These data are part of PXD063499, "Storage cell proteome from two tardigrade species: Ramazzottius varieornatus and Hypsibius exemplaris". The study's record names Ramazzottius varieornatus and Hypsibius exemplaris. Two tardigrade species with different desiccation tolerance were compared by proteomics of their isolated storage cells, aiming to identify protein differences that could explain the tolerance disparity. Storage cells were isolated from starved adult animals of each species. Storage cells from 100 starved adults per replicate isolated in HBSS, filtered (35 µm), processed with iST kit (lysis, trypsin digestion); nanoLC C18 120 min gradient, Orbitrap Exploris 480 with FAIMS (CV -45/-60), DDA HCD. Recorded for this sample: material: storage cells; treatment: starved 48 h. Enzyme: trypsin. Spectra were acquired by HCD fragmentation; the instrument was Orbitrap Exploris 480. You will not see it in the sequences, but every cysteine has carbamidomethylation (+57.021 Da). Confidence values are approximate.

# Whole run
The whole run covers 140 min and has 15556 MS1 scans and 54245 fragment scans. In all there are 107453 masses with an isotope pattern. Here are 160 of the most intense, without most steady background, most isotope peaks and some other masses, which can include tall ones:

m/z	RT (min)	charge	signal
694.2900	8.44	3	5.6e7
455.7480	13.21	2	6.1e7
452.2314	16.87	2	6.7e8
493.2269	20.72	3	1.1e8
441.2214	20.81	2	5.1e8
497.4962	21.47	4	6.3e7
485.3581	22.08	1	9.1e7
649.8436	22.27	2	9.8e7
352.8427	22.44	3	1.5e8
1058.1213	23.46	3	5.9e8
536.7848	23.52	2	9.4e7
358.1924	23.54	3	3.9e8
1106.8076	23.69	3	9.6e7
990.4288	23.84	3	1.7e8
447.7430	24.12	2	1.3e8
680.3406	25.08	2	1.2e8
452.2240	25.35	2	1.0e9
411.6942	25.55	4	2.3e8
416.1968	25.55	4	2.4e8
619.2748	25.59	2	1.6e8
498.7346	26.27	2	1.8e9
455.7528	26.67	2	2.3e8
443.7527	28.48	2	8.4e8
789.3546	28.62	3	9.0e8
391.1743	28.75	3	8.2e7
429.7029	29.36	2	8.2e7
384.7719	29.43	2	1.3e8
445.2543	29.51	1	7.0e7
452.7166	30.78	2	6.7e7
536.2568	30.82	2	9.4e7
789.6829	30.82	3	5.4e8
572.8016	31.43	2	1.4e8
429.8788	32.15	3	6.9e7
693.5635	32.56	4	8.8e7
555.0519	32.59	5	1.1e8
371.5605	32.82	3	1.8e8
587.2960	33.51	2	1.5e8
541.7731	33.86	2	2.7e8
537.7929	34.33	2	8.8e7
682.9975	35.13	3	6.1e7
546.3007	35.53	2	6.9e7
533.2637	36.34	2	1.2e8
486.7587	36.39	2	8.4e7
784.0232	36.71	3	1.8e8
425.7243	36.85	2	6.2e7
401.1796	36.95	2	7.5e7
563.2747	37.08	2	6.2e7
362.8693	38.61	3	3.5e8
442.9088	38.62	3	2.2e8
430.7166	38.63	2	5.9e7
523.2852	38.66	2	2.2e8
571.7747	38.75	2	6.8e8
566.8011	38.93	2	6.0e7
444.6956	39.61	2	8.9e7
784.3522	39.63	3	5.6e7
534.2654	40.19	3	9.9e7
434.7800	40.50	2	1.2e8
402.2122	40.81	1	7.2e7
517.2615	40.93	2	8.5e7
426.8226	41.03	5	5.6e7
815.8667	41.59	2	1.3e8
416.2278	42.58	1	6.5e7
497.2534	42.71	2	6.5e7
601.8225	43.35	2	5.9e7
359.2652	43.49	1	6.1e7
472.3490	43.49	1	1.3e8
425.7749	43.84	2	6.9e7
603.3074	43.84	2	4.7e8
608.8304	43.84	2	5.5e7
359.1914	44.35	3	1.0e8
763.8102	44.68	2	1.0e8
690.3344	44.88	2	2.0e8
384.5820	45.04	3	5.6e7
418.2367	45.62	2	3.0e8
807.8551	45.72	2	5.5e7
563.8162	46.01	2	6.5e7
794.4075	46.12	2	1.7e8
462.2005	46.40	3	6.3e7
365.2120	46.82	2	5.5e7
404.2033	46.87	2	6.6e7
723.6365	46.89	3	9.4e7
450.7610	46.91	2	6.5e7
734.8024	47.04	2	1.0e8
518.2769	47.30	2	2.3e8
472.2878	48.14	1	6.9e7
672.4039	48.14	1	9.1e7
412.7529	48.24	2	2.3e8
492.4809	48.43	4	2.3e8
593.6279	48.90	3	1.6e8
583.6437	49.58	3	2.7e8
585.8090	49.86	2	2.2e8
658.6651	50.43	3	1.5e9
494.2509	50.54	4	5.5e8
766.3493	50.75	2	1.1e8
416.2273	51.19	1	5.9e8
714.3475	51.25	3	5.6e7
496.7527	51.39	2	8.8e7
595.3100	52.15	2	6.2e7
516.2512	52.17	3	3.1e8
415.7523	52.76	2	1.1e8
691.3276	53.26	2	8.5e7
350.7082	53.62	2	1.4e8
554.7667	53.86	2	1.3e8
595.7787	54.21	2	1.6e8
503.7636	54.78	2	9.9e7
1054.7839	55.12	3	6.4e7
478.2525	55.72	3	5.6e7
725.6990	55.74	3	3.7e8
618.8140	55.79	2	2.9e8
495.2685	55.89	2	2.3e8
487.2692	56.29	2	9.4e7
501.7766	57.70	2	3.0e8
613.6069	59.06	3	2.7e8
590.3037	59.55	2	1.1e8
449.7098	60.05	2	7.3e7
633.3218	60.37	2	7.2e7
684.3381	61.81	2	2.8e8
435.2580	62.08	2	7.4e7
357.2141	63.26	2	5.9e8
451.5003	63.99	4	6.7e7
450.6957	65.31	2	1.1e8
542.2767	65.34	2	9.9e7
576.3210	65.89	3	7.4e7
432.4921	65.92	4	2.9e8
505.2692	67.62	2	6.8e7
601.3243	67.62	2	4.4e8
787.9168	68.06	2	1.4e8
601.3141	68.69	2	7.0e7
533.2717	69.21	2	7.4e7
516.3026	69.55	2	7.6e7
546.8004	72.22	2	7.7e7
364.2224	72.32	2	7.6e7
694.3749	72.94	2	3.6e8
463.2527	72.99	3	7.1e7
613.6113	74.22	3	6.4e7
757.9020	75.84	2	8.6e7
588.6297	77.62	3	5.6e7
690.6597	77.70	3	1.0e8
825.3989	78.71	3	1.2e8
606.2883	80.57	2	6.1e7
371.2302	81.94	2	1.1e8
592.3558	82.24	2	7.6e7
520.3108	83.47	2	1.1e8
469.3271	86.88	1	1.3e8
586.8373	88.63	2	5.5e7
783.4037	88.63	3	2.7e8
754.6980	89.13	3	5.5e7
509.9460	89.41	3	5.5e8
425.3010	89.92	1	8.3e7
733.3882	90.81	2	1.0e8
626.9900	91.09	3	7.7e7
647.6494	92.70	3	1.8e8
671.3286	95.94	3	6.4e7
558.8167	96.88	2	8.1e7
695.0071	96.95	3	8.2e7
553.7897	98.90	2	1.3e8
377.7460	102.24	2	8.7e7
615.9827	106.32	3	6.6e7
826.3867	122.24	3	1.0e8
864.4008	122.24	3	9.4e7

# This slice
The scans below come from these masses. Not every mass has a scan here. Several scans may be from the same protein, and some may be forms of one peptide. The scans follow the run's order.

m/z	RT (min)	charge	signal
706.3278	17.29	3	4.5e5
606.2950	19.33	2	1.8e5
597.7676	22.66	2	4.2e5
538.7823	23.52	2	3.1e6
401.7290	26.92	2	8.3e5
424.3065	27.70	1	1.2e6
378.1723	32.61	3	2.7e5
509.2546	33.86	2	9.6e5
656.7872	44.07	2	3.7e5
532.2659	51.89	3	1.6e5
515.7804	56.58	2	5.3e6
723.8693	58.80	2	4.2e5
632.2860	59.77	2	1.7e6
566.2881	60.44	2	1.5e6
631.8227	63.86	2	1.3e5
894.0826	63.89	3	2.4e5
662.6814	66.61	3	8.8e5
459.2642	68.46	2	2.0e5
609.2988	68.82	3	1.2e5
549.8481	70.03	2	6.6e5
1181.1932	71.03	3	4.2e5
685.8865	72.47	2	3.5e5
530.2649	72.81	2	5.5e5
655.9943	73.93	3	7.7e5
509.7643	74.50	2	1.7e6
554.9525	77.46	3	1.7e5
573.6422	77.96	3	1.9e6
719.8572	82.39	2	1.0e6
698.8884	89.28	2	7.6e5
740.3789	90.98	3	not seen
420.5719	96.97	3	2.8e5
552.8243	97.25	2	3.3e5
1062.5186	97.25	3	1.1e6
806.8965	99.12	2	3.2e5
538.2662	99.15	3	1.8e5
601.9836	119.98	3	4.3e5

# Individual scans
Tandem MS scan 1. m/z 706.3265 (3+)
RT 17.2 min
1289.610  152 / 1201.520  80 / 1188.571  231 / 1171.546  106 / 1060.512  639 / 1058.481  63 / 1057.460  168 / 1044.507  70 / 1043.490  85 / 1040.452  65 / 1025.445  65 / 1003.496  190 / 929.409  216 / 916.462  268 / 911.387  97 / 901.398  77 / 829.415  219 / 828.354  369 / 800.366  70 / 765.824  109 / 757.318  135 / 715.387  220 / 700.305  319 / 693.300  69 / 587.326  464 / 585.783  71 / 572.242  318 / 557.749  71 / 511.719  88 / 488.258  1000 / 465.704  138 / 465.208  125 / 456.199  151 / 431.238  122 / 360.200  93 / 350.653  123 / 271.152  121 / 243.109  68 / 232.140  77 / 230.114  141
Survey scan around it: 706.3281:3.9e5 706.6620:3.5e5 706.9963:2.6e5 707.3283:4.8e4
First choice: NREGDQQTQGSSNQVGAQGR - 99%
Annotated peaks: 232.140 -> y2 | 360.200 -> y3 | 431.238 -> y4 | 488.258 -> y5 | 587.326 -> y6 | 715.387 -> y7 | 916.462 -> y9 | 1003.496 -> y10 | 1060.512 -> y11 | 1188.571 -> y12 | 1289.610 -> y13 | 271.152 -> b2 | 572.242 -> b5 | 700.305 -> b6 | 350.653 -> b6^2 | 828.354 -> b7 | 929.409 -> b8 | 465.208 -> b8^2 | 1057.460 -> b9 | 557.749 -> b10^2 | 1201.520 -> b11 | 765.824 -> b14^2 | 1043.490 -> y11-NH3 | 1171.546 -> y12-NH3 | 585.783 -> y12-H2O^2 | 911.387 -> b8-H2O | 456.199 -> b8-H2O^2 | 1040.452 -> b9-NH3 | 757.318 -> b14-NH3^2 | 800.366 -> a7 | 230.114 -> internal-QT | 243.109 -> internal-NQ

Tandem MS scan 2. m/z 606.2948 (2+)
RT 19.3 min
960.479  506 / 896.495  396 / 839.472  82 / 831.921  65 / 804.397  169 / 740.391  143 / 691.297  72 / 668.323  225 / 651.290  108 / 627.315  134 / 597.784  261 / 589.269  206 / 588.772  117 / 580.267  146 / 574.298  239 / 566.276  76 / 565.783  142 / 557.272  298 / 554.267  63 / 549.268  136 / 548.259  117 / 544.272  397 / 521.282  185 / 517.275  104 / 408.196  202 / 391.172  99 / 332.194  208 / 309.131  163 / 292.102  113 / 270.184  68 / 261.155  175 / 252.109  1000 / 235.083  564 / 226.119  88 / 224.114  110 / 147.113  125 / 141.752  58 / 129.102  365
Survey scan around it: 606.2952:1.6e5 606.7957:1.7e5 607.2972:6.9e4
First choice: NHGVIM(ox)PDANK - 99%
Annotated peaks: 147.113 -> y1 | 261.155 -> y2 | 332.194 -> y3 | 544.272 -> y5 | 804.397 -> y7 | 960.479 -> y9 | 549.268 -> y10^2 | 252.109 -> b2 | 309.131 -> b3 | 408.196 -> b4 | 521.282 -> b5 | 668.323 -> b6 | 129.102 -> y1-H2O | 740.391 -> y7-CH4SO | 517.275 -> y10-CH4SO^2 | 235.083 -> b2-NH3 | 292.102 -> b3-NH3 | 391.172 -> b4-NH3 | 651.290 -> b6-NH3 | 224.114 -> a2 | 574.298 -> parent-CH4SO^2 | 597.784 -> parent-NH3^2 | 270.184 -> internal-GVI

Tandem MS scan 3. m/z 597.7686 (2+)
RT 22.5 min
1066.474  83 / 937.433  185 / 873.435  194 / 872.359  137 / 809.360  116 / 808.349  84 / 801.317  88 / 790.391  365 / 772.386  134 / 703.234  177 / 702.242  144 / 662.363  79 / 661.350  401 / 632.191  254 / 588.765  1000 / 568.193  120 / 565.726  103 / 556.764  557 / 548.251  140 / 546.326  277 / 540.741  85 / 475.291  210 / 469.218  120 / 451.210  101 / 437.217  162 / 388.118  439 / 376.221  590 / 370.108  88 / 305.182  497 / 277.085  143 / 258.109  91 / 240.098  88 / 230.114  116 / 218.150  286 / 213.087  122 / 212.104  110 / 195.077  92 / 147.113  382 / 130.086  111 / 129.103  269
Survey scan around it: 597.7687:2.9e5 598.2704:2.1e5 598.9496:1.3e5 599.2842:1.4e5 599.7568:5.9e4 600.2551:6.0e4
First choice: QEM(ox)EDAVASAK - 99%
Annotated peaks: 147.113 -> y1 | 218.150 -> y2 | 305.182 -> y3 | 376.221 -> y4 | 475.291 -> y5 | 546.326 -> y6 | 661.350 -> y7 | 790.391 -> y8 | 937.433 -> y9 | 469.218 -> y9^2 | 1066.474 -> y10 | 258.109 -> b2 | 129.103 -> y1-H2O | 130.086 -> y1-NH3 | 772.386 -> y8-H2O | 873.435 -> y9-CH4SO | 437.217 -> y9-CH4SO^2 | 240.098 -> b2-H2O | 388.118 -> b3-NH3 | 632.191 -> b5-NH3 | 702.242 -> b6-H2O | 703.234 -> b6-NH3 | 801.317 -> b7-H2O | 872.359 -> b8-H2O | 230.114 -> a2 | 588.765 -> parent-H2O^2 | 277.085 -> internal-EM(ox)

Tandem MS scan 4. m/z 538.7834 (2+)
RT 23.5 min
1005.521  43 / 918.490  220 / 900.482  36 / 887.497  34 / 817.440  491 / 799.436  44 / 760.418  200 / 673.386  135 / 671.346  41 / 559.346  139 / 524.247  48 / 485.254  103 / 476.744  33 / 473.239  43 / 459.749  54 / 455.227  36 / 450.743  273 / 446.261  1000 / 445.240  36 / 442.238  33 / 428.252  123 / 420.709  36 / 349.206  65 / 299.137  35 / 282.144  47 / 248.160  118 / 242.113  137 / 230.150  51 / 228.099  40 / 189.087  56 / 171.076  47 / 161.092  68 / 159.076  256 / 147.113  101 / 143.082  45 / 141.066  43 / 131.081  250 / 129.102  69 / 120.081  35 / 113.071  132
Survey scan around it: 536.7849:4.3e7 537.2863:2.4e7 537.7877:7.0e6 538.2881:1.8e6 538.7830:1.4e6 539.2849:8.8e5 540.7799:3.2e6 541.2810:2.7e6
First choice: ASTGSNIPTTK - 99%
Annotated peaks: 147.113 -> y1 | 248.160 -> y2 | 349.206 -> y3 | 446.261 -> y4 | 559.346 -> y5 | 673.386 -> y6 | 760.418 -> y7 | 817.440 -> y8 | 918.490 -> y9 | 459.749 -> y9^2 | 1005.521 -> y10 | 159.076 -> b2 | 129.102 -> y1-H2O | 230.150 -> y2-H2O | 428.252 -> y4-H2O | 799.436 -> y8-H2O | 900.482 -> y9-H2O | 450.743 -> y9-H2O^2 | 141.066 -> b2-H2O | 242.113 -> b3-H2O | 299.137 -> b4-H2O | 131.081 -> a2 | 161.092 -> internal-ST-CO | 171.076 -> internal-ST-H2O | 189.087 -> internal-ST

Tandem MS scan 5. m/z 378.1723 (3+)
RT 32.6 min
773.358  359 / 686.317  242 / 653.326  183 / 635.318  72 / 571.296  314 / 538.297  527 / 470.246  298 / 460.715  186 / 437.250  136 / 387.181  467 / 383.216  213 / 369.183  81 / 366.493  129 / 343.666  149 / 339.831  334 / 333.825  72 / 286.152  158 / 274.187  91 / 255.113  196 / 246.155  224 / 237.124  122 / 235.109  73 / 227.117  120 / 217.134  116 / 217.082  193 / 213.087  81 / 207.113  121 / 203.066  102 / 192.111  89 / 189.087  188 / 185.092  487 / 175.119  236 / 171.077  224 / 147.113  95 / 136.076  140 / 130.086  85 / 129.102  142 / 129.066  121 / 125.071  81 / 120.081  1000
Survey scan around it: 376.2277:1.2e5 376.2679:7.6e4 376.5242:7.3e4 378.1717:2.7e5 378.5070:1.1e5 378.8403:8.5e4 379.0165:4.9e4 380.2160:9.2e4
First choice: DPFSDTSHAR - 99%
Annotated peaks: 175.119 -> y1 | 246.155 -> y2 | 383.216 -> y3 | 192.111 -> y3^2 | 470.246 -> y4 | 571.296 -> y5 | 286.152 -> y5^2 | 686.317 -> y6 | 343.666 -> y6^2 | 773.358 -> y7 | 387.181 -> y7^2 | 460.715 -> y8^2 | 339.831 -> y9^3 | 213.087 -> b2 | 227.117 -> y4-NH3^2 | 185.092 -> a2 | 171.077 -> internal-TS-H2O | 189.087 -> internal-TS | 203.066 -> internal-SD | 207.113 -> internal-FS-CO | 217.082 -> internal-DT | 235.109 -> internal-FS | 120.081 -> immonium F

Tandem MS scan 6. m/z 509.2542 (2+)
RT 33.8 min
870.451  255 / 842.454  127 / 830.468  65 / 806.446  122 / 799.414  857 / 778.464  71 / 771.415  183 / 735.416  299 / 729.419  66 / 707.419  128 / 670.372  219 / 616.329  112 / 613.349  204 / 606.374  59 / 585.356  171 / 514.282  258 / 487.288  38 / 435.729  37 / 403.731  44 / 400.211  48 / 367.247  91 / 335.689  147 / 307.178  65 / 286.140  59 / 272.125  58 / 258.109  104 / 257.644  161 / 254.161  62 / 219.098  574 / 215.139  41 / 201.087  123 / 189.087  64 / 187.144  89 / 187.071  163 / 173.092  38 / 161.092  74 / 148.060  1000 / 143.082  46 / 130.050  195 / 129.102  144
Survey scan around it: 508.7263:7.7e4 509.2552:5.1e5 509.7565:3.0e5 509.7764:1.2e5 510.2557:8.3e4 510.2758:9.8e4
First choice: RPIM(ox)VGEAE - 99%
Annotated peaks: 148.060 -> y1 | 219.098 -> y2 | 254.161 -> b2 | 367.247 -> b3 | 514.282 -> b4 | 257.644 -> b4^2 | 613.349 -> b5 | 307.178 -> b5^2 | 670.372 -> b6 | 335.689 -> b6^2 | 799.414 -> b7 | 400.211 -> b7^2 | 870.451 -> b8 | 435.729 -> b8^2 | 130.050 -> y1-H2O | 201.087 -> y2-H2O | 606.374 -> b6-CH4SO | 735.416 -> b7-CH4SO | 585.356 -> a5 | 771.415 -> a7 | 842.454 -> a8 | 187.071 -> internal-GE | 258.109 -> internal-GEA | 286.140 -> internal-VGE

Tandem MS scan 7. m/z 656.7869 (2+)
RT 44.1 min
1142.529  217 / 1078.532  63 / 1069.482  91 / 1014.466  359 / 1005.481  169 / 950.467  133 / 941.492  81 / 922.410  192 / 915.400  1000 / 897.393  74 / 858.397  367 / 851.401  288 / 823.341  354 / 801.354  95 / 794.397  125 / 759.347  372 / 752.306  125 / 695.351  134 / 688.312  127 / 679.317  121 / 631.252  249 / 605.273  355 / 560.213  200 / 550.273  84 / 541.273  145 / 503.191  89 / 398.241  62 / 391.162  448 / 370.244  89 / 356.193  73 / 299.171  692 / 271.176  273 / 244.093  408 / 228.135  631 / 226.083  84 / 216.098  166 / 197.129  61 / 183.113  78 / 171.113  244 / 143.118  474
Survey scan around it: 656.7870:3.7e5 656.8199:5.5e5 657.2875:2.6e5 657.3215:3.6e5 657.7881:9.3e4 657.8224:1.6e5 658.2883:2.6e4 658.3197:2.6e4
First choice: NEFVAM(ox)PEM(ox)GR - 99%
Annotated peaks: 605.273 -> y5 | 752.306 -> y6 | 823.341 -> y7 | 922.410 -> y8 | 1069.482 -> y9 | 244.093 -> b2 | 391.162 -> b3 | 541.273 -> y5-CH4SO | 688.312 -> y6-CH4SO | 759.347 -> y7-CH4SO | 1005.481 -> y9-CH4SO | 226.083 -> b2-H2O | 216.098 -> a2

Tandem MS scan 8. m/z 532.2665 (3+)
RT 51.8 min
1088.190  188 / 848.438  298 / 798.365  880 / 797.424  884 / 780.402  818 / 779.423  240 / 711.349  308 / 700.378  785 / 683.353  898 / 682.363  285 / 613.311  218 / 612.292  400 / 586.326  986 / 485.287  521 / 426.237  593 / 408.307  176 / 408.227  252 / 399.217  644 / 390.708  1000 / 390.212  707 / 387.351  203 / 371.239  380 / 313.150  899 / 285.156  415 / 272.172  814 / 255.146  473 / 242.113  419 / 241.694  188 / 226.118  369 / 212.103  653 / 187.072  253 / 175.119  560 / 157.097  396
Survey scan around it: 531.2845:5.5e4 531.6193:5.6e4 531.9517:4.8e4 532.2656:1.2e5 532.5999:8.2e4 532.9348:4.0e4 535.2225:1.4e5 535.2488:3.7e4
First choice: SPGAIADADPNTNVPR - 99%
Annotated peaks: 175.119 -> y1 | 272.172 -> y2 | 371.239 -> y3 | 485.287 -> y4 | 586.326 -> y5 | 700.378 -> y6 | 797.424 -> y7 | 399.217 -> y7^2 | 242.113 -> b3 | 313.150 -> b4 | 426.237 -> b5 | 612.292 -> b7 | 798.365 -> b9 | 255.146 -> y2-NH3 | 285.156 -> y5-NH3^2 | 682.363 -> y6-H2O | 683.353 -> y6-NH3 | 779.423 -> y7-H2O | 780.402 -> y7-NH3 | 390.212 -> y7-H2O^2 | 390.708 -> y7-NH3^2 | 408.227 -> b5-H2O | 157.097 -> a2 | 187.072 -> internal-AD | 212.103 -> internal-PN | 226.118 -> internal-PGA

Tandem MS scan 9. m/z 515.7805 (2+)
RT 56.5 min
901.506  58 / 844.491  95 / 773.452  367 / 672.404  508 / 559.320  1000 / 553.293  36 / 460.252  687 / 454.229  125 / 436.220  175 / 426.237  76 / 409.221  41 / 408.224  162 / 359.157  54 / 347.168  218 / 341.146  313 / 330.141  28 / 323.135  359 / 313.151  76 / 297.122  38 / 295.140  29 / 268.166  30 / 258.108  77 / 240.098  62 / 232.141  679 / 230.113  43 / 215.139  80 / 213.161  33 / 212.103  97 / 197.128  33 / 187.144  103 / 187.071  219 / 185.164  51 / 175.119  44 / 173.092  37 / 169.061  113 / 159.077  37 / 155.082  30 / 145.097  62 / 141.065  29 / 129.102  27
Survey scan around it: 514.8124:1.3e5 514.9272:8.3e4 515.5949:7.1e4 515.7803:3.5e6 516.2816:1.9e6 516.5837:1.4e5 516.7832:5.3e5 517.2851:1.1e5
First choice: EGATLVLDGR - 99%
Annotated peaks: 175.119 -> y1 | 232.141 -> y2 | 347.168 -> y3 | 460.252 -> y4 | 559.320 -> y5 | 672.404 -> y6 | 773.452 -> y7 | 844.491 -> y8 | 901.506 -> y9 | 187.071 -> b2 | 258.108 -> b3 | 359.157 -> b4 | 330.141 -> y3-NH3 | 169.061 -> b2-H2O | 240.098 -> b3-H2O | 341.146 -> b4-H2O | 454.229 -> b5-H2O | 553.293 -> b6-H2O | 159.077 -> a2 | 230.113 -> a3 | 145.097 -> internal-AT-CO | 155.082 -> internal-AT-H2O | 173.092 -> internal-AT | 185.164 -> internal-LV-CO | 187.144 -> internal-TL-CO | 197.128 -> internal-TL-H2O | 213.161 -> internal-LV | 215.139 -> internal-TL

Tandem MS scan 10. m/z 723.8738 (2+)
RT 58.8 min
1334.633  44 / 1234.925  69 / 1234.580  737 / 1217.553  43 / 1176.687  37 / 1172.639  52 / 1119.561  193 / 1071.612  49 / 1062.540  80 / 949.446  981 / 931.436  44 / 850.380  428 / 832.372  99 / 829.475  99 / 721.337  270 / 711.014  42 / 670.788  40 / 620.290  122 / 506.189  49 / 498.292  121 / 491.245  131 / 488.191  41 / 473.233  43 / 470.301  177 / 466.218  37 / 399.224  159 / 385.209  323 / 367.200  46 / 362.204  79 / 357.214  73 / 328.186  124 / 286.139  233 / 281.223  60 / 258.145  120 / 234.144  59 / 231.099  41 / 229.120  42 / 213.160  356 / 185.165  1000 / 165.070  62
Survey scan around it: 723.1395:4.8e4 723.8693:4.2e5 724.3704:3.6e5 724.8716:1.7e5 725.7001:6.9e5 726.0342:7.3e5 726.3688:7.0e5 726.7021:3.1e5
First choice: LVDGIVETEEQSK - 99%
Annotated peaks: 234.144 -> y2 | 362.204 -> y3 | 491.245 -> y4 | 620.290 -> y5 | 721.337 -> y6 | 850.380 -> y7 | 949.446 -> y8 | 1062.540 -> y9 | 1119.561 -> y10 | 1234.580 -> y11 | 213.160 -> b2 | 328.186 -> b3 | 385.209 -> b4 | 498.292 -> b5 | 473.233 -> y4-H2O | 832.372 -> y7-H2O | 931.436 -> y8-H2O | 466.218 -> y8-H2O^2 | 1217.553 -> y11-NH3 | 367.200 -> b4-H2O | 185.165 -> a2 | 357.214 -> a4 | 470.301 -> a5 | 229.120 -> internal-VE | 231.099 -> internal-ET | 286.139 -> internal-DGI | 399.224 -> internal-GIVE

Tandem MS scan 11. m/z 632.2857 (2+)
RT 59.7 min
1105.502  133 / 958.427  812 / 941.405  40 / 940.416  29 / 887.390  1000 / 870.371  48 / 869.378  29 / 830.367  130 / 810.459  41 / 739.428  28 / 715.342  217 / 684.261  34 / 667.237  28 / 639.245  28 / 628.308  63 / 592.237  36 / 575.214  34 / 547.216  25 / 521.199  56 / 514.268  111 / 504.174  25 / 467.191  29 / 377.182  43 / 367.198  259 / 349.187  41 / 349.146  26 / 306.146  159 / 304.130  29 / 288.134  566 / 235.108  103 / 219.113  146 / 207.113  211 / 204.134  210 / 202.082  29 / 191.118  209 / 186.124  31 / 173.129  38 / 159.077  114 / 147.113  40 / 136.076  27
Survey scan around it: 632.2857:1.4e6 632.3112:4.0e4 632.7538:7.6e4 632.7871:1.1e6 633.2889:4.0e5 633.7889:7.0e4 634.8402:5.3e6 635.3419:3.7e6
First choice: ASFAGDSNFYGK - 99%
Annotated peaks: 147.113 -> y1 | 204.134 -> y2 | 367.198 -> y3 | 514.268 -> y4 | 628.308 -> y5 | 715.342 -> y6 | 830.367 -> y7 | 887.390 -> y8 | 958.427 -> y9 | 1105.502 -> y10 | 159.077 -> b2 | 306.146 -> b3 | 377.182 -> b4 | 186.124 -> y2-H2O | 349.187 -> y3-H2O | 869.378 -> y8-H2O | 870.371 -> y8-NH3 | 940.416 -> y9-H2O | 941.405 -> y9-NH3 | 288.134 -> b3-H2O | 191.118 -> internal-FA-CO | 202.082 -> internal-SN | 207.113 -> internal-SF-CO | 219.113 -> internal-FA | 235.108 -> internal-SF | 136.076 -> immonium Y

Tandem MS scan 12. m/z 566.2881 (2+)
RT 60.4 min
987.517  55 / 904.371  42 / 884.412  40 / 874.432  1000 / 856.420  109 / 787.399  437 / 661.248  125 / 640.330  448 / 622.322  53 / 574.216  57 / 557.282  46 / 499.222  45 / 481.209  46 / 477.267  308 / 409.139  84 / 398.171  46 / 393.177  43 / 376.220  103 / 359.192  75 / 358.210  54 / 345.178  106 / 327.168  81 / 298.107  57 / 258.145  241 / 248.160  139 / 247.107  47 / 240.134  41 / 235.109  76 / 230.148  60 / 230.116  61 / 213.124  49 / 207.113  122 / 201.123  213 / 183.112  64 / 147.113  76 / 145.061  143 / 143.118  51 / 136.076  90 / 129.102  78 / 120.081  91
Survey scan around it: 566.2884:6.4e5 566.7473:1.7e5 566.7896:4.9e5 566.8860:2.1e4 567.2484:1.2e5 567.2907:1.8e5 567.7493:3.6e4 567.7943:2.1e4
First choice: SGLSFYTQTK - 99%
Annotated peaks: 147.113 -> y1 | 248.160 -> y2 | 376.220 -> y3 | 477.267 -> y4 | 640.330 -> y5 | 787.399 -> y6 | 874.432 -> y7 | 987.517 -> y8 | 145.061 -> b2 | 258.145 -> b3 | 345.178 -> b4 | 884.412 -> b8 | 129.102 -> y1-H2O | 358.210 -> y3-H2O | 359.192 -> y3-NH3 | 622.322 -> y5-H2O | 856.420 -> y7-H2O | 240.134 -> b3-H2O | 327.168 -> b4-H2O | 230.148 -> a3 | 557.282 -> parent-H2O^2 | 183.112 -> internal-LS-H2O | 201.123 -> internal-LS | 207.113 -> internal-SF-CO | 235.109 -> internal-SF | 393.177 -> internal-YTQ | 398.171 -> internal-SFY | 499.222 -> internal-SFYT | 120.081 -> immonium F | 136.076 -> immonium Y

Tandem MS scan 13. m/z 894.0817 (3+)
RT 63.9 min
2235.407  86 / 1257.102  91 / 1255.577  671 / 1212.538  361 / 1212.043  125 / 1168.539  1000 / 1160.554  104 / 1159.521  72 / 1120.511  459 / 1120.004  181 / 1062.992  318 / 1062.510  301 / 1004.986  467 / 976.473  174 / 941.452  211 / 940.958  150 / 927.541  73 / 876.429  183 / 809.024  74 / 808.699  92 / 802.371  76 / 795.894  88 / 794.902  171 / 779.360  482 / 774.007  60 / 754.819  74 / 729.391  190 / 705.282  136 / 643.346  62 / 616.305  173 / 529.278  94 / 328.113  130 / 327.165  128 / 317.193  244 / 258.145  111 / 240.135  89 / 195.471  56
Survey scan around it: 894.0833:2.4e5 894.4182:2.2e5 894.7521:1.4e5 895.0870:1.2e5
First choice: AVSSPDDGAEYSTDRSDVVISPDAAR - 99%
Annotated peaks: 317.193 -> y3 | 529.278 -> y5 | 616.305 -> y6 | 729.391 -> y7 | 927.541 -> y9 | 643.346 -> y12^2 | 794.902 -> y15^2 | 876.429 -> y16^2 | 940.958 -> y17^2 | 976.473 -> y18^2 | 1004.986 -> y19^2 | 1062.510 -> y20^2 | 1120.004 -> y21^2 | 1168.539 -> y22^2 | 1212.043 -> y23^2 | 1255.577 -> y24^2 | 258.145 -> b3 | 1159.521 -> y22-H2O^2 | 240.135 -> b3-H2O | 327.165 -> b4-H2O | 328.113 -> internal-PDD | 941.452 -> y17^2 M+1 | 1120.511 -> y21^2 M+1

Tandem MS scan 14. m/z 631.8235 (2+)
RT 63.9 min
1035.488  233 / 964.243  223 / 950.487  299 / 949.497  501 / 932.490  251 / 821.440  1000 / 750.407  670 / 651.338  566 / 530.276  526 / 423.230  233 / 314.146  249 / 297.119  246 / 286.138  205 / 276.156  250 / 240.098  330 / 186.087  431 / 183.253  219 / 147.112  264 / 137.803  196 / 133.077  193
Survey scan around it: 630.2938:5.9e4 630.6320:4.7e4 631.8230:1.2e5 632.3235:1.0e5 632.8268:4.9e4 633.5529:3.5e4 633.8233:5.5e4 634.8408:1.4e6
First choice: ANQQAVDLFEK - 99%
Annotated peaks: 147.112 -> y1 | 276.156 -> y2 | 423.230 -> y3 | 651.338 -> y5 | 750.407 -> y6 | 821.440 -> y7 | 949.497 -> y8 | 186.087 -> b2 | 314.146 -> b3 | 530.276 -> y9-H2O^2 | 297.119 -> b3-NH3 | 286.138 -> internal-AVD

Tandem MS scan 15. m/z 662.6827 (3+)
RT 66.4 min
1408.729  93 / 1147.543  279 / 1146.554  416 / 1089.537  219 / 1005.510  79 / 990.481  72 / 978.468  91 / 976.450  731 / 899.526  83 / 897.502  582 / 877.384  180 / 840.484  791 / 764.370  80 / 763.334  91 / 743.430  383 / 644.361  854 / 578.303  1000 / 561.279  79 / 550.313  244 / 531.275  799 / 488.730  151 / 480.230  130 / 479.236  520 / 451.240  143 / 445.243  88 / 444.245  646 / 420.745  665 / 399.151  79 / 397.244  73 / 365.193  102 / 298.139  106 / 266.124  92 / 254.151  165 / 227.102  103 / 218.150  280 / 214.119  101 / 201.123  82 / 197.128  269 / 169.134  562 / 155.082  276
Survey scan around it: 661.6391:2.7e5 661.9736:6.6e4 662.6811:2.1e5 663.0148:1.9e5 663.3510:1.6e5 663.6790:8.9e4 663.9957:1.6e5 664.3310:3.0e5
First choice: VNAGHVPDADLGPVISPEAK - 99%
Annotated peaks: 218.150 -> y2 | 444.245 -> y4 | 531.275 -> y5 | 644.361 -> y6 | 743.430 -> y7 | 840.484 -> y8 | 420.745 -> y8^2 | 897.502 -> y9 | 1408.729 -> y14 | 214.119 -> b2 | 479.236 -> b5 | 578.303 -> b6 | 976.450 -> b10 | 488.730 -> b10^2 | 1089.537 -> b11 | 1146.554 -> b12 | 201.123 -> y2-NH3 | 561.279 -> b6-NH3 | 451.240 -> a5 | 550.313 -> a6 | 155.082 -> internal-GP | 169.134 -> internal-VP-CO | 197.128 -> internal-VP | 227.102 -> internal-PE | 254.151 -> internal-GPV | 266.124 -> internal-AGH | 298.139 -> internal-PEA | 365.193 -> internal-AGHV | 397.244 -> internal-PVIS | 399.151 -> internal-PDAD

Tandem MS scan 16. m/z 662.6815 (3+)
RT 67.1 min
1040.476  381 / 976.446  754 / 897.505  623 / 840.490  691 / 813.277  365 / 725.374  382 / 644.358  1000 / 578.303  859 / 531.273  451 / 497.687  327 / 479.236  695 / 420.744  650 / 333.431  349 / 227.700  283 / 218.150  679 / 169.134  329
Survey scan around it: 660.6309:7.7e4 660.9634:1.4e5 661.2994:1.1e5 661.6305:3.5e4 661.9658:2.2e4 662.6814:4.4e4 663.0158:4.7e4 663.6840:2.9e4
Same precursor as scan 15. Shared peaks include that scan's b6, b10, y2, y5, y6, y8, y8^2 and y9.
First choice: VNAGHVPDADLGPVISPEAK - 90%
Annotated peaks: 218.150 -> y2 | 531.273 -> y5 | 644.358 -> y6 | 840.490 -> y8 | 420.744 -> y8^2 | 897.505 -> y9 | 479.236 -> b5 | 578.303 -> b6 | 976.446 -> b10

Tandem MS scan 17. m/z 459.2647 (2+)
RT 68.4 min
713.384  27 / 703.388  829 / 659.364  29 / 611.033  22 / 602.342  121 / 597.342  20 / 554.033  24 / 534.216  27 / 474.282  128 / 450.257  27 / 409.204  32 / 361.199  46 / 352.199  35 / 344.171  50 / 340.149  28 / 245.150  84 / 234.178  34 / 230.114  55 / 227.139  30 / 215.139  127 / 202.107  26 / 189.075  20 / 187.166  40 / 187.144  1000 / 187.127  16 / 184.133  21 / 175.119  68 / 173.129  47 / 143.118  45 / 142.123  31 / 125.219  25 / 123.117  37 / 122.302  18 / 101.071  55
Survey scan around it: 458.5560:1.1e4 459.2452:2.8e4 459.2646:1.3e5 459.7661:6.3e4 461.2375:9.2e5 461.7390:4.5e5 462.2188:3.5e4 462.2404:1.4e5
First choice: TITQLWR - 98%
Annotated peaks: 175.119 -> y1 | 361.199 -> y2 | 474.282 -> y3 | 602.342 -> y4 | 703.388 -> y5 | 352.199 -> y5^2 | 215.139 -> b2 | 344.171 -> y2-NH3 | 187.144 -> a2 | 450.257 -> parent-H2O^2 | 230.114 -> internal-TQ | 101.071 -> immonium Q

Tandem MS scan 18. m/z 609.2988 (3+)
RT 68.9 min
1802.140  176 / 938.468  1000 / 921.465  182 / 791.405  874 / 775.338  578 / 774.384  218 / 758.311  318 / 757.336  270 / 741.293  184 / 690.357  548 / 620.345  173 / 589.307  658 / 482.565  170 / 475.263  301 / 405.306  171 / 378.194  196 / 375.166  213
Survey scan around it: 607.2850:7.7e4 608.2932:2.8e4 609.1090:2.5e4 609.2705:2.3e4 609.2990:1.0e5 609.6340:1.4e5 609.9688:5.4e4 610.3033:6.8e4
First choice: NPYGNGTAIFTTNGATAR - 90%
Annotated peaks: 475.263 -> y5 | 589.307 -> y6 | 690.357 -> y7 | 791.405 -> y8 | 938.468 -> y9 | 375.166 -> b3 | 775.338 -> b8 | 774.384 -> y8-NH3 | 757.336 -> b8-H2O | 758.311 -> b8-NH3

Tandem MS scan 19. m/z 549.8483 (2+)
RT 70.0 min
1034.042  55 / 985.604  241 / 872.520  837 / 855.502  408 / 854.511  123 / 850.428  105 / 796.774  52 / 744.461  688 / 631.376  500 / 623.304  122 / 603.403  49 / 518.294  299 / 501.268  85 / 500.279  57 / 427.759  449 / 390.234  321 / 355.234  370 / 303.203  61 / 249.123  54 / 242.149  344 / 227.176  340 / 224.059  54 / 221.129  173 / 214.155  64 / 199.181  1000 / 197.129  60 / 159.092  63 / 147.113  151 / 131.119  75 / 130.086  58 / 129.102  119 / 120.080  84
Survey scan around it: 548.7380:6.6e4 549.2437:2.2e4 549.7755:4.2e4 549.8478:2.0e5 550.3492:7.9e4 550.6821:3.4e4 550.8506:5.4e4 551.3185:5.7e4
First choice: ILQLIQSGVK - 99%
Annotated peaks: 147.113 -> y1 | 303.203 -> y3 | 390.234 -> y4 | 518.294 -> y5 | 631.376 -> y6 | 744.461 -> y7 | 872.520 -> y8 | 985.604 -> y9 | 227.176 -> b2 | 355.234 -> b3 | 129.102 -> y1-H2O | 130.086 -> y1-NH3 | 500.279 -> y5-H2O | 501.268 -> y5-NH3 | 854.511 -> y8-H2O | 427.759 -> y8-H2O^2 | 199.181 -> a2 | 214.155 -> internal-LQ-CO | 242.149 -> internal-LQ

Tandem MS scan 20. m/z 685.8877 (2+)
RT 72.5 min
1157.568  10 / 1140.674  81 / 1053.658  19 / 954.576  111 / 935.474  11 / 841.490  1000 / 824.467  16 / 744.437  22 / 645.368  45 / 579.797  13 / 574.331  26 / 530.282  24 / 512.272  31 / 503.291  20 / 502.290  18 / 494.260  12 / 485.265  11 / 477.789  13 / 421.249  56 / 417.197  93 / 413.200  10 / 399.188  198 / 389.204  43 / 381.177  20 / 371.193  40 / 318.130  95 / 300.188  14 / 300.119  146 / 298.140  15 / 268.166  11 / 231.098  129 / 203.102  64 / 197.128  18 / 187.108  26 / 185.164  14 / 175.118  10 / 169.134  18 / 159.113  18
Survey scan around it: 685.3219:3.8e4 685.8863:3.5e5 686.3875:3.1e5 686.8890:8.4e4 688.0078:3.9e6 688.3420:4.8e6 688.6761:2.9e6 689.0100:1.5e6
First choice: TESVIPVAASGALR - 99%
Annotated peaks: 175.118 -> y1 | 503.291 -> y5 | 574.331 -> y6 | 645.368 -> y7 | 744.437 -> y8 | 841.490 -> y9 | 421.249 -> y9^2 | 954.576 -> y10 | 477.789 -> y10^2 | 1140.674 -> y12 | 231.098 -> b2 | 318.130 -> b3 | 417.197 -> b4 | 530.282 -> b5 | 824.467 -> y9-NH3 | 300.119 -> b3-H2O | 399.188 -> b4-H2O | 512.272 -> b5-H2O | 203.102 -> a2 | 389.204 -> a4 | 502.290 -> a5 | 159.113 -> internal-SV-CO | 169.134 -> internal-PV-CO | 187.108 -> internal-SV | 197.128 -> internal-PV | 268.166 -> internal-PVA

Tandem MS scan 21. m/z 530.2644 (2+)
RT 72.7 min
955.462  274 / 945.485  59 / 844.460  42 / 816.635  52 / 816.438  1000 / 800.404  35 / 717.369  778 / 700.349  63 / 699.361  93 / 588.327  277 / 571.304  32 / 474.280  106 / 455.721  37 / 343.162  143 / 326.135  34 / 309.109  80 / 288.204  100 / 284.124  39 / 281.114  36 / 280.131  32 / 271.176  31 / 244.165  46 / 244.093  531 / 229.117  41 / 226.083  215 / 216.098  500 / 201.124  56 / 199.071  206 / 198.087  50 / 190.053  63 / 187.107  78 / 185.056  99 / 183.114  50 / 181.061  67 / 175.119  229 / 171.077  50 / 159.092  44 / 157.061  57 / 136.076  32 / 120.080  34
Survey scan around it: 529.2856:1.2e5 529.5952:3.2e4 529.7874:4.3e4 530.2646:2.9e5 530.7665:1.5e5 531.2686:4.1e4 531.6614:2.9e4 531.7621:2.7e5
First choice: NEVENWLR - 99%
Annotated peaks: 175.119 -> y1 | 288.204 -> y2 | 474.280 -> y3 | 588.327 -> y4 | 717.369 -> y5 | 816.438 -> y6 | 945.485 -> y7 | 244.093 -> b2 | 343.162 -> b3 | 271.176 -> y2-NH3 | 571.304 -> y4-NH3 | 699.361 -> y5-H2O | 700.349 -> y5-NH3 | 226.083 -> b2-H2O | 326.135 -> b3-NH3 | 216.098 -> a2 | 201.124 -> internal-EV-CO | 229.117 -> internal-EV | 159.092 -> immonium W

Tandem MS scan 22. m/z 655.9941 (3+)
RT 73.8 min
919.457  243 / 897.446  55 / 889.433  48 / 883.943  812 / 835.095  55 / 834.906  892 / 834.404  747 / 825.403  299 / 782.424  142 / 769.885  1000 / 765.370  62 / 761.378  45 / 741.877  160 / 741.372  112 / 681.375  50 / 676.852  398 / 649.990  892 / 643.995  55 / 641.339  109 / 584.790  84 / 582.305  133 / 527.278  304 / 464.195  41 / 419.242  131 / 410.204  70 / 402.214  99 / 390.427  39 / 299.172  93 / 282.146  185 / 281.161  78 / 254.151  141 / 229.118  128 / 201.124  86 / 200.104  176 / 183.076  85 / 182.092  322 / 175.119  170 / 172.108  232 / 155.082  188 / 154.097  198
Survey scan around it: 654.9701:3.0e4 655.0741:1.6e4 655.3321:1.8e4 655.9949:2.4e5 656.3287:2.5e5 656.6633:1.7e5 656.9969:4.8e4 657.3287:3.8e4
First choice: QAVEGEALDRDTVYPFR - 99%
Annotated peaks: 175.119 -> y1 | 419.242 -> y3 | 582.305 -> y4 | 681.375 -> y5 | 782.424 -> y6 | 897.446 -> y7 | 527.278 -> y8^2 | 584.790 -> y9^2 | 641.339 -> y10^2 | 676.852 -> y11^2 | 741.372 -> y12^2 | 769.885 -> y13^2 | 834.404 -> y14^2 | 883.943 -> y15^2 | 919.457 -> y16^2 | 200.104 -> b2 | 299.172 -> b3 | 402.214 -> y3-NH3 | 761.378 -> y13-NH3^2 | 825.403 -> y14-H2O^2 | 182.092 -> b2-H2O | 183.076 -> b2-NH3 | 281.161 -> b3-H2O | 282.146 -> b3-NH3 | 410.204 -> b4-H2O | 765.370 -> b14-H2O^2 | 172.108 -> a2 | 649.990 -> parent-H2O^3 | 201.124 -> internal-TV | 229.118 -> internal-VE | 741.877 -> y12^2 M+1 | 834.906 -> y14^2 M+1

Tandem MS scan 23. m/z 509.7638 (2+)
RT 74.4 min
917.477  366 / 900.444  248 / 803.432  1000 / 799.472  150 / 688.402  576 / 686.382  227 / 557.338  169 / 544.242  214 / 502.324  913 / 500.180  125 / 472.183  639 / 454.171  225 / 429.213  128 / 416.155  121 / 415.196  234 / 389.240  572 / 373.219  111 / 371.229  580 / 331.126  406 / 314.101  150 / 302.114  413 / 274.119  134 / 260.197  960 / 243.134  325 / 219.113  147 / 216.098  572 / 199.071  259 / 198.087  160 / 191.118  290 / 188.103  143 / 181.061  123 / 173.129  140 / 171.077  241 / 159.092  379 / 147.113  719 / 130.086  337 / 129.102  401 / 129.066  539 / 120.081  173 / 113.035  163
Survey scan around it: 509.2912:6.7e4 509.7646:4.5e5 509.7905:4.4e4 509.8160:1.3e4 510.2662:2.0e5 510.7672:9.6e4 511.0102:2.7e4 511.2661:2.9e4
First choice: TNDWIELK - 99%
Annotated peaks: 147.113 -> y1 | 260.197 -> y2 | 389.240 -> y3 | 502.324 -> y4 | 688.402 -> y5 | 803.432 -> y6 | 917.477 -> y7 | 216.098 -> b2 | 331.126 -> b3 | 129.102 -> y1-H2O | 130.086 -> y1-NH3 | 371.229 -> y3-H2O | 900.444 -> y7-NH3 | 198.087 -> b2-H2O | 199.071 -> b2-NH3 | 314.101 -> b3-NH3 | 500.180 -> b4-NH3 | 188.103 -> a2 | 243.134 -> internal-IE | 274.119 -> internal-DW-CO | 302.114 -> internal-DW | 415.196 -> internal-DWI | 416.155 -> internal-NDW | 429.213 -> internal-WIE | 544.242 -> internal-DWIE | 159.092 -> immonium W

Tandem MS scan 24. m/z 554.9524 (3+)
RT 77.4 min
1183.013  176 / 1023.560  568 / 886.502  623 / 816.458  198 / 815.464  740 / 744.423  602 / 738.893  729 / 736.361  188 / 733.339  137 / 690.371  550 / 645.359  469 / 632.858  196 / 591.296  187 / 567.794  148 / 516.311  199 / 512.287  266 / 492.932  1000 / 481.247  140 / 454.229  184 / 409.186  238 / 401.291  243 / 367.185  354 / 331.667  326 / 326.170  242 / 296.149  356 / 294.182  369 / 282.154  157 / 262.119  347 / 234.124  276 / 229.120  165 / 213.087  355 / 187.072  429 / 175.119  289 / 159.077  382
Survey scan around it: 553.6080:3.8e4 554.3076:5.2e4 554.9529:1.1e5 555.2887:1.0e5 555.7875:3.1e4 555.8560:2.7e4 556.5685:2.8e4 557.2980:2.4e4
First choice: ADPDIQHAAVEDLIR - 99%
Annotated peaks: 175.119 -> y1 | 401.291 -> y3 | 516.311 -> y4 | 645.359 -> y5 | 744.423 -> y6 | 815.464 -> y7 | 886.502 -> y8 | 1023.560 -> y9 | 512.287 -> y9^2 | 632.858 -> y11^2 | 690.371 -> y12^2 | 738.893 -> y13^2 | 492.932 -> y13^3 | 187.072 -> b2 | 567.794 -> y10-NH3^2 | 736.361 -> b14-NH3^2 | 159.077 -> a2 | 213.087 -> internal-DP | 229.120 -> internal-DI | 326.170 -> internal-PDI | 454.229 -> internal-PDIQ

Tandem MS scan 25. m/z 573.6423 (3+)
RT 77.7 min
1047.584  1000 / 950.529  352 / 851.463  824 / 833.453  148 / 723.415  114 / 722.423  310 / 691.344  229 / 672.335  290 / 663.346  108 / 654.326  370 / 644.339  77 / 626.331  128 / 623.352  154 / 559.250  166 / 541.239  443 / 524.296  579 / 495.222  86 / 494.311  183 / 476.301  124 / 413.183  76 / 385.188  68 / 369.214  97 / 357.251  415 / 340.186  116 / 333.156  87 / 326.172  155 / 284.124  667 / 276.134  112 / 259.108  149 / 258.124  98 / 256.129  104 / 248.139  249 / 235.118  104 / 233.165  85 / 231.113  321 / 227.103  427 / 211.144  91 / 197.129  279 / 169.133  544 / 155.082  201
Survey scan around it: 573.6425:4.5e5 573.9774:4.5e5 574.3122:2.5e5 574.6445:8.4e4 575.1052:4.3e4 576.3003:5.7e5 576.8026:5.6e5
First choice: QFGPEIPVEVEHPLK - 99%
Annotated peaks: 357.251 -> y3 | 494.311 -> y4 | 623.352 -> y5 | 722.423 -> y6 | 851.463 -> y7 | 950.529 -> y8 | 1047.584 -> y9 | 524.296 -> y9^2 | 276.134 -> b2 | 333.156 -> b3 | 559.250 -> b5 | 672.335 -> b6 | 476.301 -> y4-H2O | 833.453 -> y7-H2O | 258.124 -> b2-H2O | 259.108 -> b2-NH3 | 413.183 -> b4-NH3 | 541.239 -> b5-H2O | 654.326 -> b6-H2O | 248.139 -> a2 | 644.339 -> a6 | 155.082 -> internal-GP | 169.133 -> internal-PV-CO | 197.129 -> internal-PV | 211.144 -> internal-IP | 227.103 -> internal-PE | 235.118 -> internal-HP | 284.124 -> internal-GPE | 326.172 -> internal-PVE | 340.186 -> internal-PEI | 495.222 -> internal-EVEH | 691.344 -> internal-PVEVEH

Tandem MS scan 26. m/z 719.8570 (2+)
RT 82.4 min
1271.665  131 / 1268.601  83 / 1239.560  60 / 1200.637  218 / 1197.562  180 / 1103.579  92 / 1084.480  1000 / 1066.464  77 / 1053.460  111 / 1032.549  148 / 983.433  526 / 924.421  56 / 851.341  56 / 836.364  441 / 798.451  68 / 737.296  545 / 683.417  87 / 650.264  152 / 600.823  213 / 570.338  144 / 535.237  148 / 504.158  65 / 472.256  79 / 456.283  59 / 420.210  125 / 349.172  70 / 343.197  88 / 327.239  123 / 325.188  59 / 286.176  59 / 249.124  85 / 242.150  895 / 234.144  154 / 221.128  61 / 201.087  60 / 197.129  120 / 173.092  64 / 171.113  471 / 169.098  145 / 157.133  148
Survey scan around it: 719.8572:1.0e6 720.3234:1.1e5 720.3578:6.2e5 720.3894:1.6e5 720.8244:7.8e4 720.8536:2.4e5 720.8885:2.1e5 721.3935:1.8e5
First choice: GLAITFVSDDADSK - 99%
Annotated peaks: 234.144 -> y2 | 349.172 -> y3 | 420.210 -> y4 | 535.237 -> y5 | 650.264 -> y6 | 737.296 -> y7 | 836.364 -> y8 | 983.433 -> y9 | 1084.480 -> y10 | 1197.562 -> y11 | 1268.601 -> y12 | 171.113 -> b2 | 242.150 -> b3 | 456.283 -> b5 | 1066.464 -> y10-H2O | 221.128 -> internal-TF-CO | 249.124 -> internal-TF | 286.176 -> internal-AIT
Probably mixed in: APAPASFDIPLGQR (2+, m/z 720.38): 169.098 -> b2 | 570.338 -> y5 | 683.417 -> y6 | 798.451 -> y7 | 1032.549 -> y9 | 1103.579 -> y10 | 1200.637 -> y11

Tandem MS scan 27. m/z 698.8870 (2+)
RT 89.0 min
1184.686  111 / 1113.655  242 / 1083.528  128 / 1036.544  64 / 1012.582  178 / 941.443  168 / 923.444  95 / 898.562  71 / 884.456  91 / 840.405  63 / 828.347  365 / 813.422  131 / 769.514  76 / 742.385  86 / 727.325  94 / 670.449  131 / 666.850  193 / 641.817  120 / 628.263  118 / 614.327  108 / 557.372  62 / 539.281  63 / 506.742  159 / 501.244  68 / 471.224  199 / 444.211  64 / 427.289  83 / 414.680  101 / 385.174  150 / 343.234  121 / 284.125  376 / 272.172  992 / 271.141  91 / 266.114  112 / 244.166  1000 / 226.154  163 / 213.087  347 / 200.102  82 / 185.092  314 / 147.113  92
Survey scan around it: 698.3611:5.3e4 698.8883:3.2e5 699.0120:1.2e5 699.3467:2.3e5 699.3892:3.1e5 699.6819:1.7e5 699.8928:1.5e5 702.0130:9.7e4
First choice: DPATNEVITLVPK - 99%
Annotated peaks: 147.113 -> y1 | 244.166 -> y2 | 343.234 -> y3 | 557.372 -> y5 | 670.449 -> y6 | 769.514 -> y7 | 898.562 -> y8 | 1113.655 -> y10 | 1184.686 -> y11 | 213.087 -> b2 | 284.125 -> b3 | 385.174 -> b4 | 628.263 -> b6 | 727.325 -> b7 | 840.405 -> b8 | 941.443 -> b9 | 226.154 -> y2-H2O | 266.114 -> b3-H2O | 923.444 -> b9-H2O | 1036.544 -> b10-H2O | 185.092 -> a2 | 427.289 -> internal-VITL | 444.211 -> internal-TNEV
Probably mixed in: HFTSPEELAAQAAQLGGDPR (3+, m/z 699.01): 272.172 -> y2 | 501.244 -> y5 | 614.327 -> y6 | 742.385 -> y7 | 813.422 -> y8 | 828.347 -> b7 | 884.456 -> y9

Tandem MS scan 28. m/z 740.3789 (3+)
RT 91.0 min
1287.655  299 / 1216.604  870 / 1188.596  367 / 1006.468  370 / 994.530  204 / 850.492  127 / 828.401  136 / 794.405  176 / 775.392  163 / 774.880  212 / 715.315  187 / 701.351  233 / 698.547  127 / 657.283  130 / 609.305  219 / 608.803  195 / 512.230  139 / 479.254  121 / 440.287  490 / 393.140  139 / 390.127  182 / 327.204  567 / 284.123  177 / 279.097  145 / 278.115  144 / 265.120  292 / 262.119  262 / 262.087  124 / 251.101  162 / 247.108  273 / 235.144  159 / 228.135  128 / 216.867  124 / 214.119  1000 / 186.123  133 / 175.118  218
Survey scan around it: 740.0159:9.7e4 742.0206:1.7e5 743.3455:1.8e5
First choice: VNIVINYDAPIDSDTYLHR selected as M+1 - 90%
Annotated peaks: 175.118 -> y1 | 1006.468 -> y8 | 1216.604 -> y10 | 608.803 -> y10^2 | 1287.655 -> y11 | 214.119 -> b2 | 327.204 -> b3 | 186.123 -> a2 | 228.135 -> internal-NI | 247.108 -> internal-TY-H2O | 251.101 -> internal-YD-CO | 265.120 -> internal-TY | 278.115 -> internal-NY | 279.097 -> internal-YD | 284.123 -> internal-DAP | 393.140 -> internal-NYD | 440.287 -> internal-NIVI | 609.305 -> y10^2 M+1

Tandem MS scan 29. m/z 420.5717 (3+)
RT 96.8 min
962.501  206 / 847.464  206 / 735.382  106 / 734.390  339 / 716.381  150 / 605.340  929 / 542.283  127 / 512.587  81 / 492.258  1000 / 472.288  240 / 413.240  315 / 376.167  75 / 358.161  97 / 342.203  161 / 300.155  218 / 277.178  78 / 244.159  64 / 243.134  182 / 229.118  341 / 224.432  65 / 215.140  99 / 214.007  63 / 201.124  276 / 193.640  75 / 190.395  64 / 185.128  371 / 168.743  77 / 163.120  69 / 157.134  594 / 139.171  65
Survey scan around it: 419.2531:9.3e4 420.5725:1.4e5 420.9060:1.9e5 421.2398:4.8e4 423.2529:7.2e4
First choice: LALDLEIAT(-h2o)YR - 75% or LALDIEIAT(-h2o)YR - 10%
Annotated peaks (best match): 492.258 -> y4 | 605.340 -> y5 | 734.390 -> y6 | 847.464 -> y7 | 962.501 -> y8 | 185.128 -> b2 | 413.240 -> b4 | 716.381 -> y6-H2O | 157.134 -> a2 | 201.124 -> internal-LD-CO | 215.140 -> internal-LE-CO | 229.118 -> internal-LD | 243.134 -> internal-LE | 300.155 -> internal-ALD | 342.203 -> internal-LDL | 358.161 -> internal-DLE

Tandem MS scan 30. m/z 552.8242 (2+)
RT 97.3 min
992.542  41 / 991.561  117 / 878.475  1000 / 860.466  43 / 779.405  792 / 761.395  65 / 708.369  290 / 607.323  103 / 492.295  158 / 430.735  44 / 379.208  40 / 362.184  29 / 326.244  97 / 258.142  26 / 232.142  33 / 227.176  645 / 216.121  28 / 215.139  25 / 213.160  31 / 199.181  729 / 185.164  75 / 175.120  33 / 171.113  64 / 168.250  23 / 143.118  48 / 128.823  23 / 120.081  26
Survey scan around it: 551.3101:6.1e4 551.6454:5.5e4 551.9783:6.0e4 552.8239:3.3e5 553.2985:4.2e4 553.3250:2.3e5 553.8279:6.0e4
First choice: LLVATDLFGR - 99%
Annotated peaks: 175.120 -> y1 | 232.142 -> y2 | 379.208 -> y3 | 492.295 -> y4 | 607.323 -> y5 | 708.369 -> y6 | 779.405 -> y7 | 878.475 -> y8 | 991.561 -> y9 | 227.176 -> b2 | 326.244 -> b3 | 362.184 -> y3-NH3 | 761.395 -> y7-H2O | 860.466 -> y8-H2O | 430.735 -> y8-H2O^2 | 199.181 -> a2 | 143.118 -> internal-VA-CO | 171.113 -> internal-VA | 185.164 -> internal-LV-CO | 213.160 -> internal-LV | 120.081 -> immonium F

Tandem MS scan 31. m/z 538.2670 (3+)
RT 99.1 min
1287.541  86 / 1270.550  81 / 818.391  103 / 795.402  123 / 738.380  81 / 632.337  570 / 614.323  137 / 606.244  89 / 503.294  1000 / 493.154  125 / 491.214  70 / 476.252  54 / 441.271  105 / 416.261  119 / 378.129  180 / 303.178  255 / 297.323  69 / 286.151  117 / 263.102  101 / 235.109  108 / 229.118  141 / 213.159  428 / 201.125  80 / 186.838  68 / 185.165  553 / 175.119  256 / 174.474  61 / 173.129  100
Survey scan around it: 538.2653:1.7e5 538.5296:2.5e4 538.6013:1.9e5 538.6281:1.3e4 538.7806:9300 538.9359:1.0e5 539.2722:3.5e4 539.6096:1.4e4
First choice: IVIDFDDYESLQR - 99%
Annotated peaks: 175.119 -> y1 | 303.178 -> y2 | 416.261 -> y3 | 503.294 -> y4 | 632.337 -> y5 | 795.402 -> y6 | 1287.541 -> y10 | 213.159 -> b2 | 441.271 -> b4 | 818.391 -> b7 | 286.151 -> y2-NH3 | 614.323 -> y5-H2O | 185.165 -> a2 | 173.129 -> internal-SL-CO | 201.125 -> internal-SL | 229.118 -> internal-ID | 235.109 -> internal-DF-CO | 263.102 -> internal-DF | 378.129 -> internal-DFD | 491.214 -> internal-IDFD | 493.154 -> internal-DFDD

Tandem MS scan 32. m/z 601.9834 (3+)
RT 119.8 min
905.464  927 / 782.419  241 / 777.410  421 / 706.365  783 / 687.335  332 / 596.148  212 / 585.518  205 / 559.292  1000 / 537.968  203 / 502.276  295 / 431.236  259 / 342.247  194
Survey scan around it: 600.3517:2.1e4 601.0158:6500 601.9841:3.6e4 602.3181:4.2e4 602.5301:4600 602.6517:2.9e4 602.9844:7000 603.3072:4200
First choice: ENTLTQLVGAAFGAAGQR - 90%
Annotated peaks: 431.236 -> y4 | 502.276 -> y5 | 559.292 -> y6 | 706.365 -> y7 | 777.410 -> y8 | 905.464 -> y10 | 687.335 -> b6 | 782.419 -> b7-H2O

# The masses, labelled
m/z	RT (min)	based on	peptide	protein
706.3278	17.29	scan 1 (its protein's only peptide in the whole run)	NREGDQQTQGSSNQVGAQGR	Chitin-binding type-2 domain-containing protein (A0A1D1V2A5) (rests on one peptide)
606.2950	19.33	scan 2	NHGVIM(ox)PDANK	Probable methylmalonate-semialdehyde/malonate-semialdehyde dehydrogenase [acylating], mitochondrial (A0A1D1VTD7)
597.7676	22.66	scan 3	QEM(ox)EDAVASAK	Probable methylmalonate-semialdehyde/malonate-semialdehyde dehydrogenase [acylating], mitochondrial (A0A1D1VTD7)
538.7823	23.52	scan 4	ASTGSNIPTTK	Probable methylmalonate-semialdehyde/malonate-semialdehyde dehydrogenase [acylating], mitochondrial (A0A1D1VTD7)
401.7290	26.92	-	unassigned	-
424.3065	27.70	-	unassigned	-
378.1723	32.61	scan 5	DPFSDTSHAR	PAW domain-containing protein (A0A1D1UX51)
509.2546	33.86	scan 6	RPIM(ox)VGEAE	Cathepsin propeptide inhibitor domain-containing protein (A0A1D1UWN4)
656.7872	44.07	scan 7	NEFVAM(ox)PEM(ox)GR	MAHS
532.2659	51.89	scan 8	SPGAIADADPNTNVPR	Cathepsin propeptide inhibitor domain-containing protein (A0A1D1UWN4)
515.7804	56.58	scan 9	EGATLVLDGR	Probable methylmalonate-semialdehyde/malonate-semialdehyde dehydrogenase [acylating], mitochondrial (A0A1D1VTD7)
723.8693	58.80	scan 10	LVDGIVETEEQSK	Chitin-binding type-2 domain-containing protein (A0A1D1W597)
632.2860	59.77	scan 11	ASFAGDSNFYGK	Probable methylmalonate-semialdehyde/malonate-semialdehyde dehydrogenase [acylating], mitochondrial (A0A1D1VTD7)
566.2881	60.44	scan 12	SGLSFYTQTK	Probable methylmalonate-semialdehyde/malonate-semialdehyde dehydrogenase [acylating], mitochondrial (A0A1D1VTD7)
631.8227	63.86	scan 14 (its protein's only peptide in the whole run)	ANQQAVDLFEK	Exportin-2 (A0A1D1VD53) (rests on one peptide)
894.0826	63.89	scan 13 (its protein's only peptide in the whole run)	AVSSPDDGAEYSTDRSDVVISPDAAR	Malate dehydrogenase (A0A1D1UT17) (rests on one peptide)
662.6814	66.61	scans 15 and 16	VNAGHVPDADLGPVISPEAK	Probable methylmalonate-semialdehyde/malonate-semialdehyde dehydrogenase [acylating], mitochondrial (A0A1D1VTD7)
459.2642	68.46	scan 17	TITQLWR	Probable methylmalonate-semialdehyde/malonate-semialdehyde dehydrogenase [acylating], mitochondrial (A0A1D1VTD7)
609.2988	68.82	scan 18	NPYGNGTAIFTTNGATAR	Probable methylmalonate-semialdehyde/malonate-semialdehyde dehydrogenase [acylating], mitochondrial (A0A1D1VTD7)
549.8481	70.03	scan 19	ILQLIQSGVK	Probable methylmalonate-semialdehyde/malonate-semialdehyde dehydrogenase [acylating], mitochondrial (A0A1D1VTD7)
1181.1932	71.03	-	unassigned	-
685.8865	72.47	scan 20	TESVIPVAASGALR	Uncharacterized protein (A0A1D1VKJ2)
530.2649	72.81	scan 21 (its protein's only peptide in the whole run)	NEVENWLR	Receptor expression-enhancing protein (A0A1D1VAE4) (rests on one peptide)
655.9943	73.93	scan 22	QAVEGEALDRDTVYPFR	PAW domain-containing protein (A0A1D1UX51)
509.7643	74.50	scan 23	TNDWIELK	Probable methylmalonate-semialdehyde/malonate-semialdehyde dehydrogenase [acylating], mitochondrial (A0A1D1VTD7)
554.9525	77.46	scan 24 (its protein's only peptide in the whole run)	ADPDIQHAAVEDLIR	Alpha-N-acetylglucosaminidase N-terminal domain-containing protein (A0A1D1W6F2) (rests on one peptide)
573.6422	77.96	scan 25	QFGPEIPVEVEHPLK	Chitin-binding type-2 domain-containing protein (A0A1D1W597)
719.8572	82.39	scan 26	GLAITFVSDDADSK	RNA helicase (A0A1D1VG33)
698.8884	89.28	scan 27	DPATNEVITLVPK	Probable methylmalonate-semialdehyde/malonate-semialdehyde dehydrogenase [acylating], mitochondrial (A0A1D1VTD7)
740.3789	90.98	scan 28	VNIVINYDAPIDSDTYLHR selected as M+1	RNA helicase (A0A1D1VG33)
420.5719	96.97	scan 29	LALDLEIAT(-h2o)YR (I or L uncertain)	-
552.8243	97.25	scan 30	LLVATDLFGR	RNA helicase (A0A1D1VG33)
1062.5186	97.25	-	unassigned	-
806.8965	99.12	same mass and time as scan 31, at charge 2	IVIDFDDYESLQR	PAW domain-containing protein (A0A1D1UX51)
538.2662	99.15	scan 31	IVIDFDDYESLQR	PAW domain-containing protein (A0A1D1UX51)
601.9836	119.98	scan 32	ENTLTQLVGAAFGAAGQR	Probable methylmalonate-semialdehyde/malonate-semialdehyde dehydrogenase [acylating], mitochondrial (A0A1D1VTD7)

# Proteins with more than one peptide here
- Scans 2, 3, 4, 9, 11, 12, 15, 16, 17, 18, 19, 23, 27 and 32: 13 peptides of Probable methylmalonate-semialdehyde/malonate-semialdehyde dehydrogenase [acylating], mitochondrial (RvY_13882-1, A0A1D1VTD7). These scans cover residues 26-36, 48-68, 72-82, 283-311, 340-359, 362-381, 436-453 and 484-512 of its 529 residues.
- Scans 5, 22 and 31: 3 peptides of PAW domain-containing protein (RvY_06036-1, A0A1D1UX51). These scans cover residues 94-103 and 192-221 of its 223 residues.
- Scans 6 and 8: 2 peptides of Cathepsin propeptide inhibitor domain-containing protein (RvY_04221-1, A0A1D1UWN4). These scans cover residues 28-43 and 123-131 of its 131 residues.
- Scans 10 and 25: 2 peptides of Chitin-binding type-2 domain-containing protein (RvY_16180, A0A1D1W597). These scans cover residues 99-126 of its 143 residues.
- Scans 26, 28 and 30: 3 peptides of RNA helicase (RvY_10083-1, A0A1D1VG33). These scans cover residues 346-355, 362-380 and 391-404 of its 434 residues.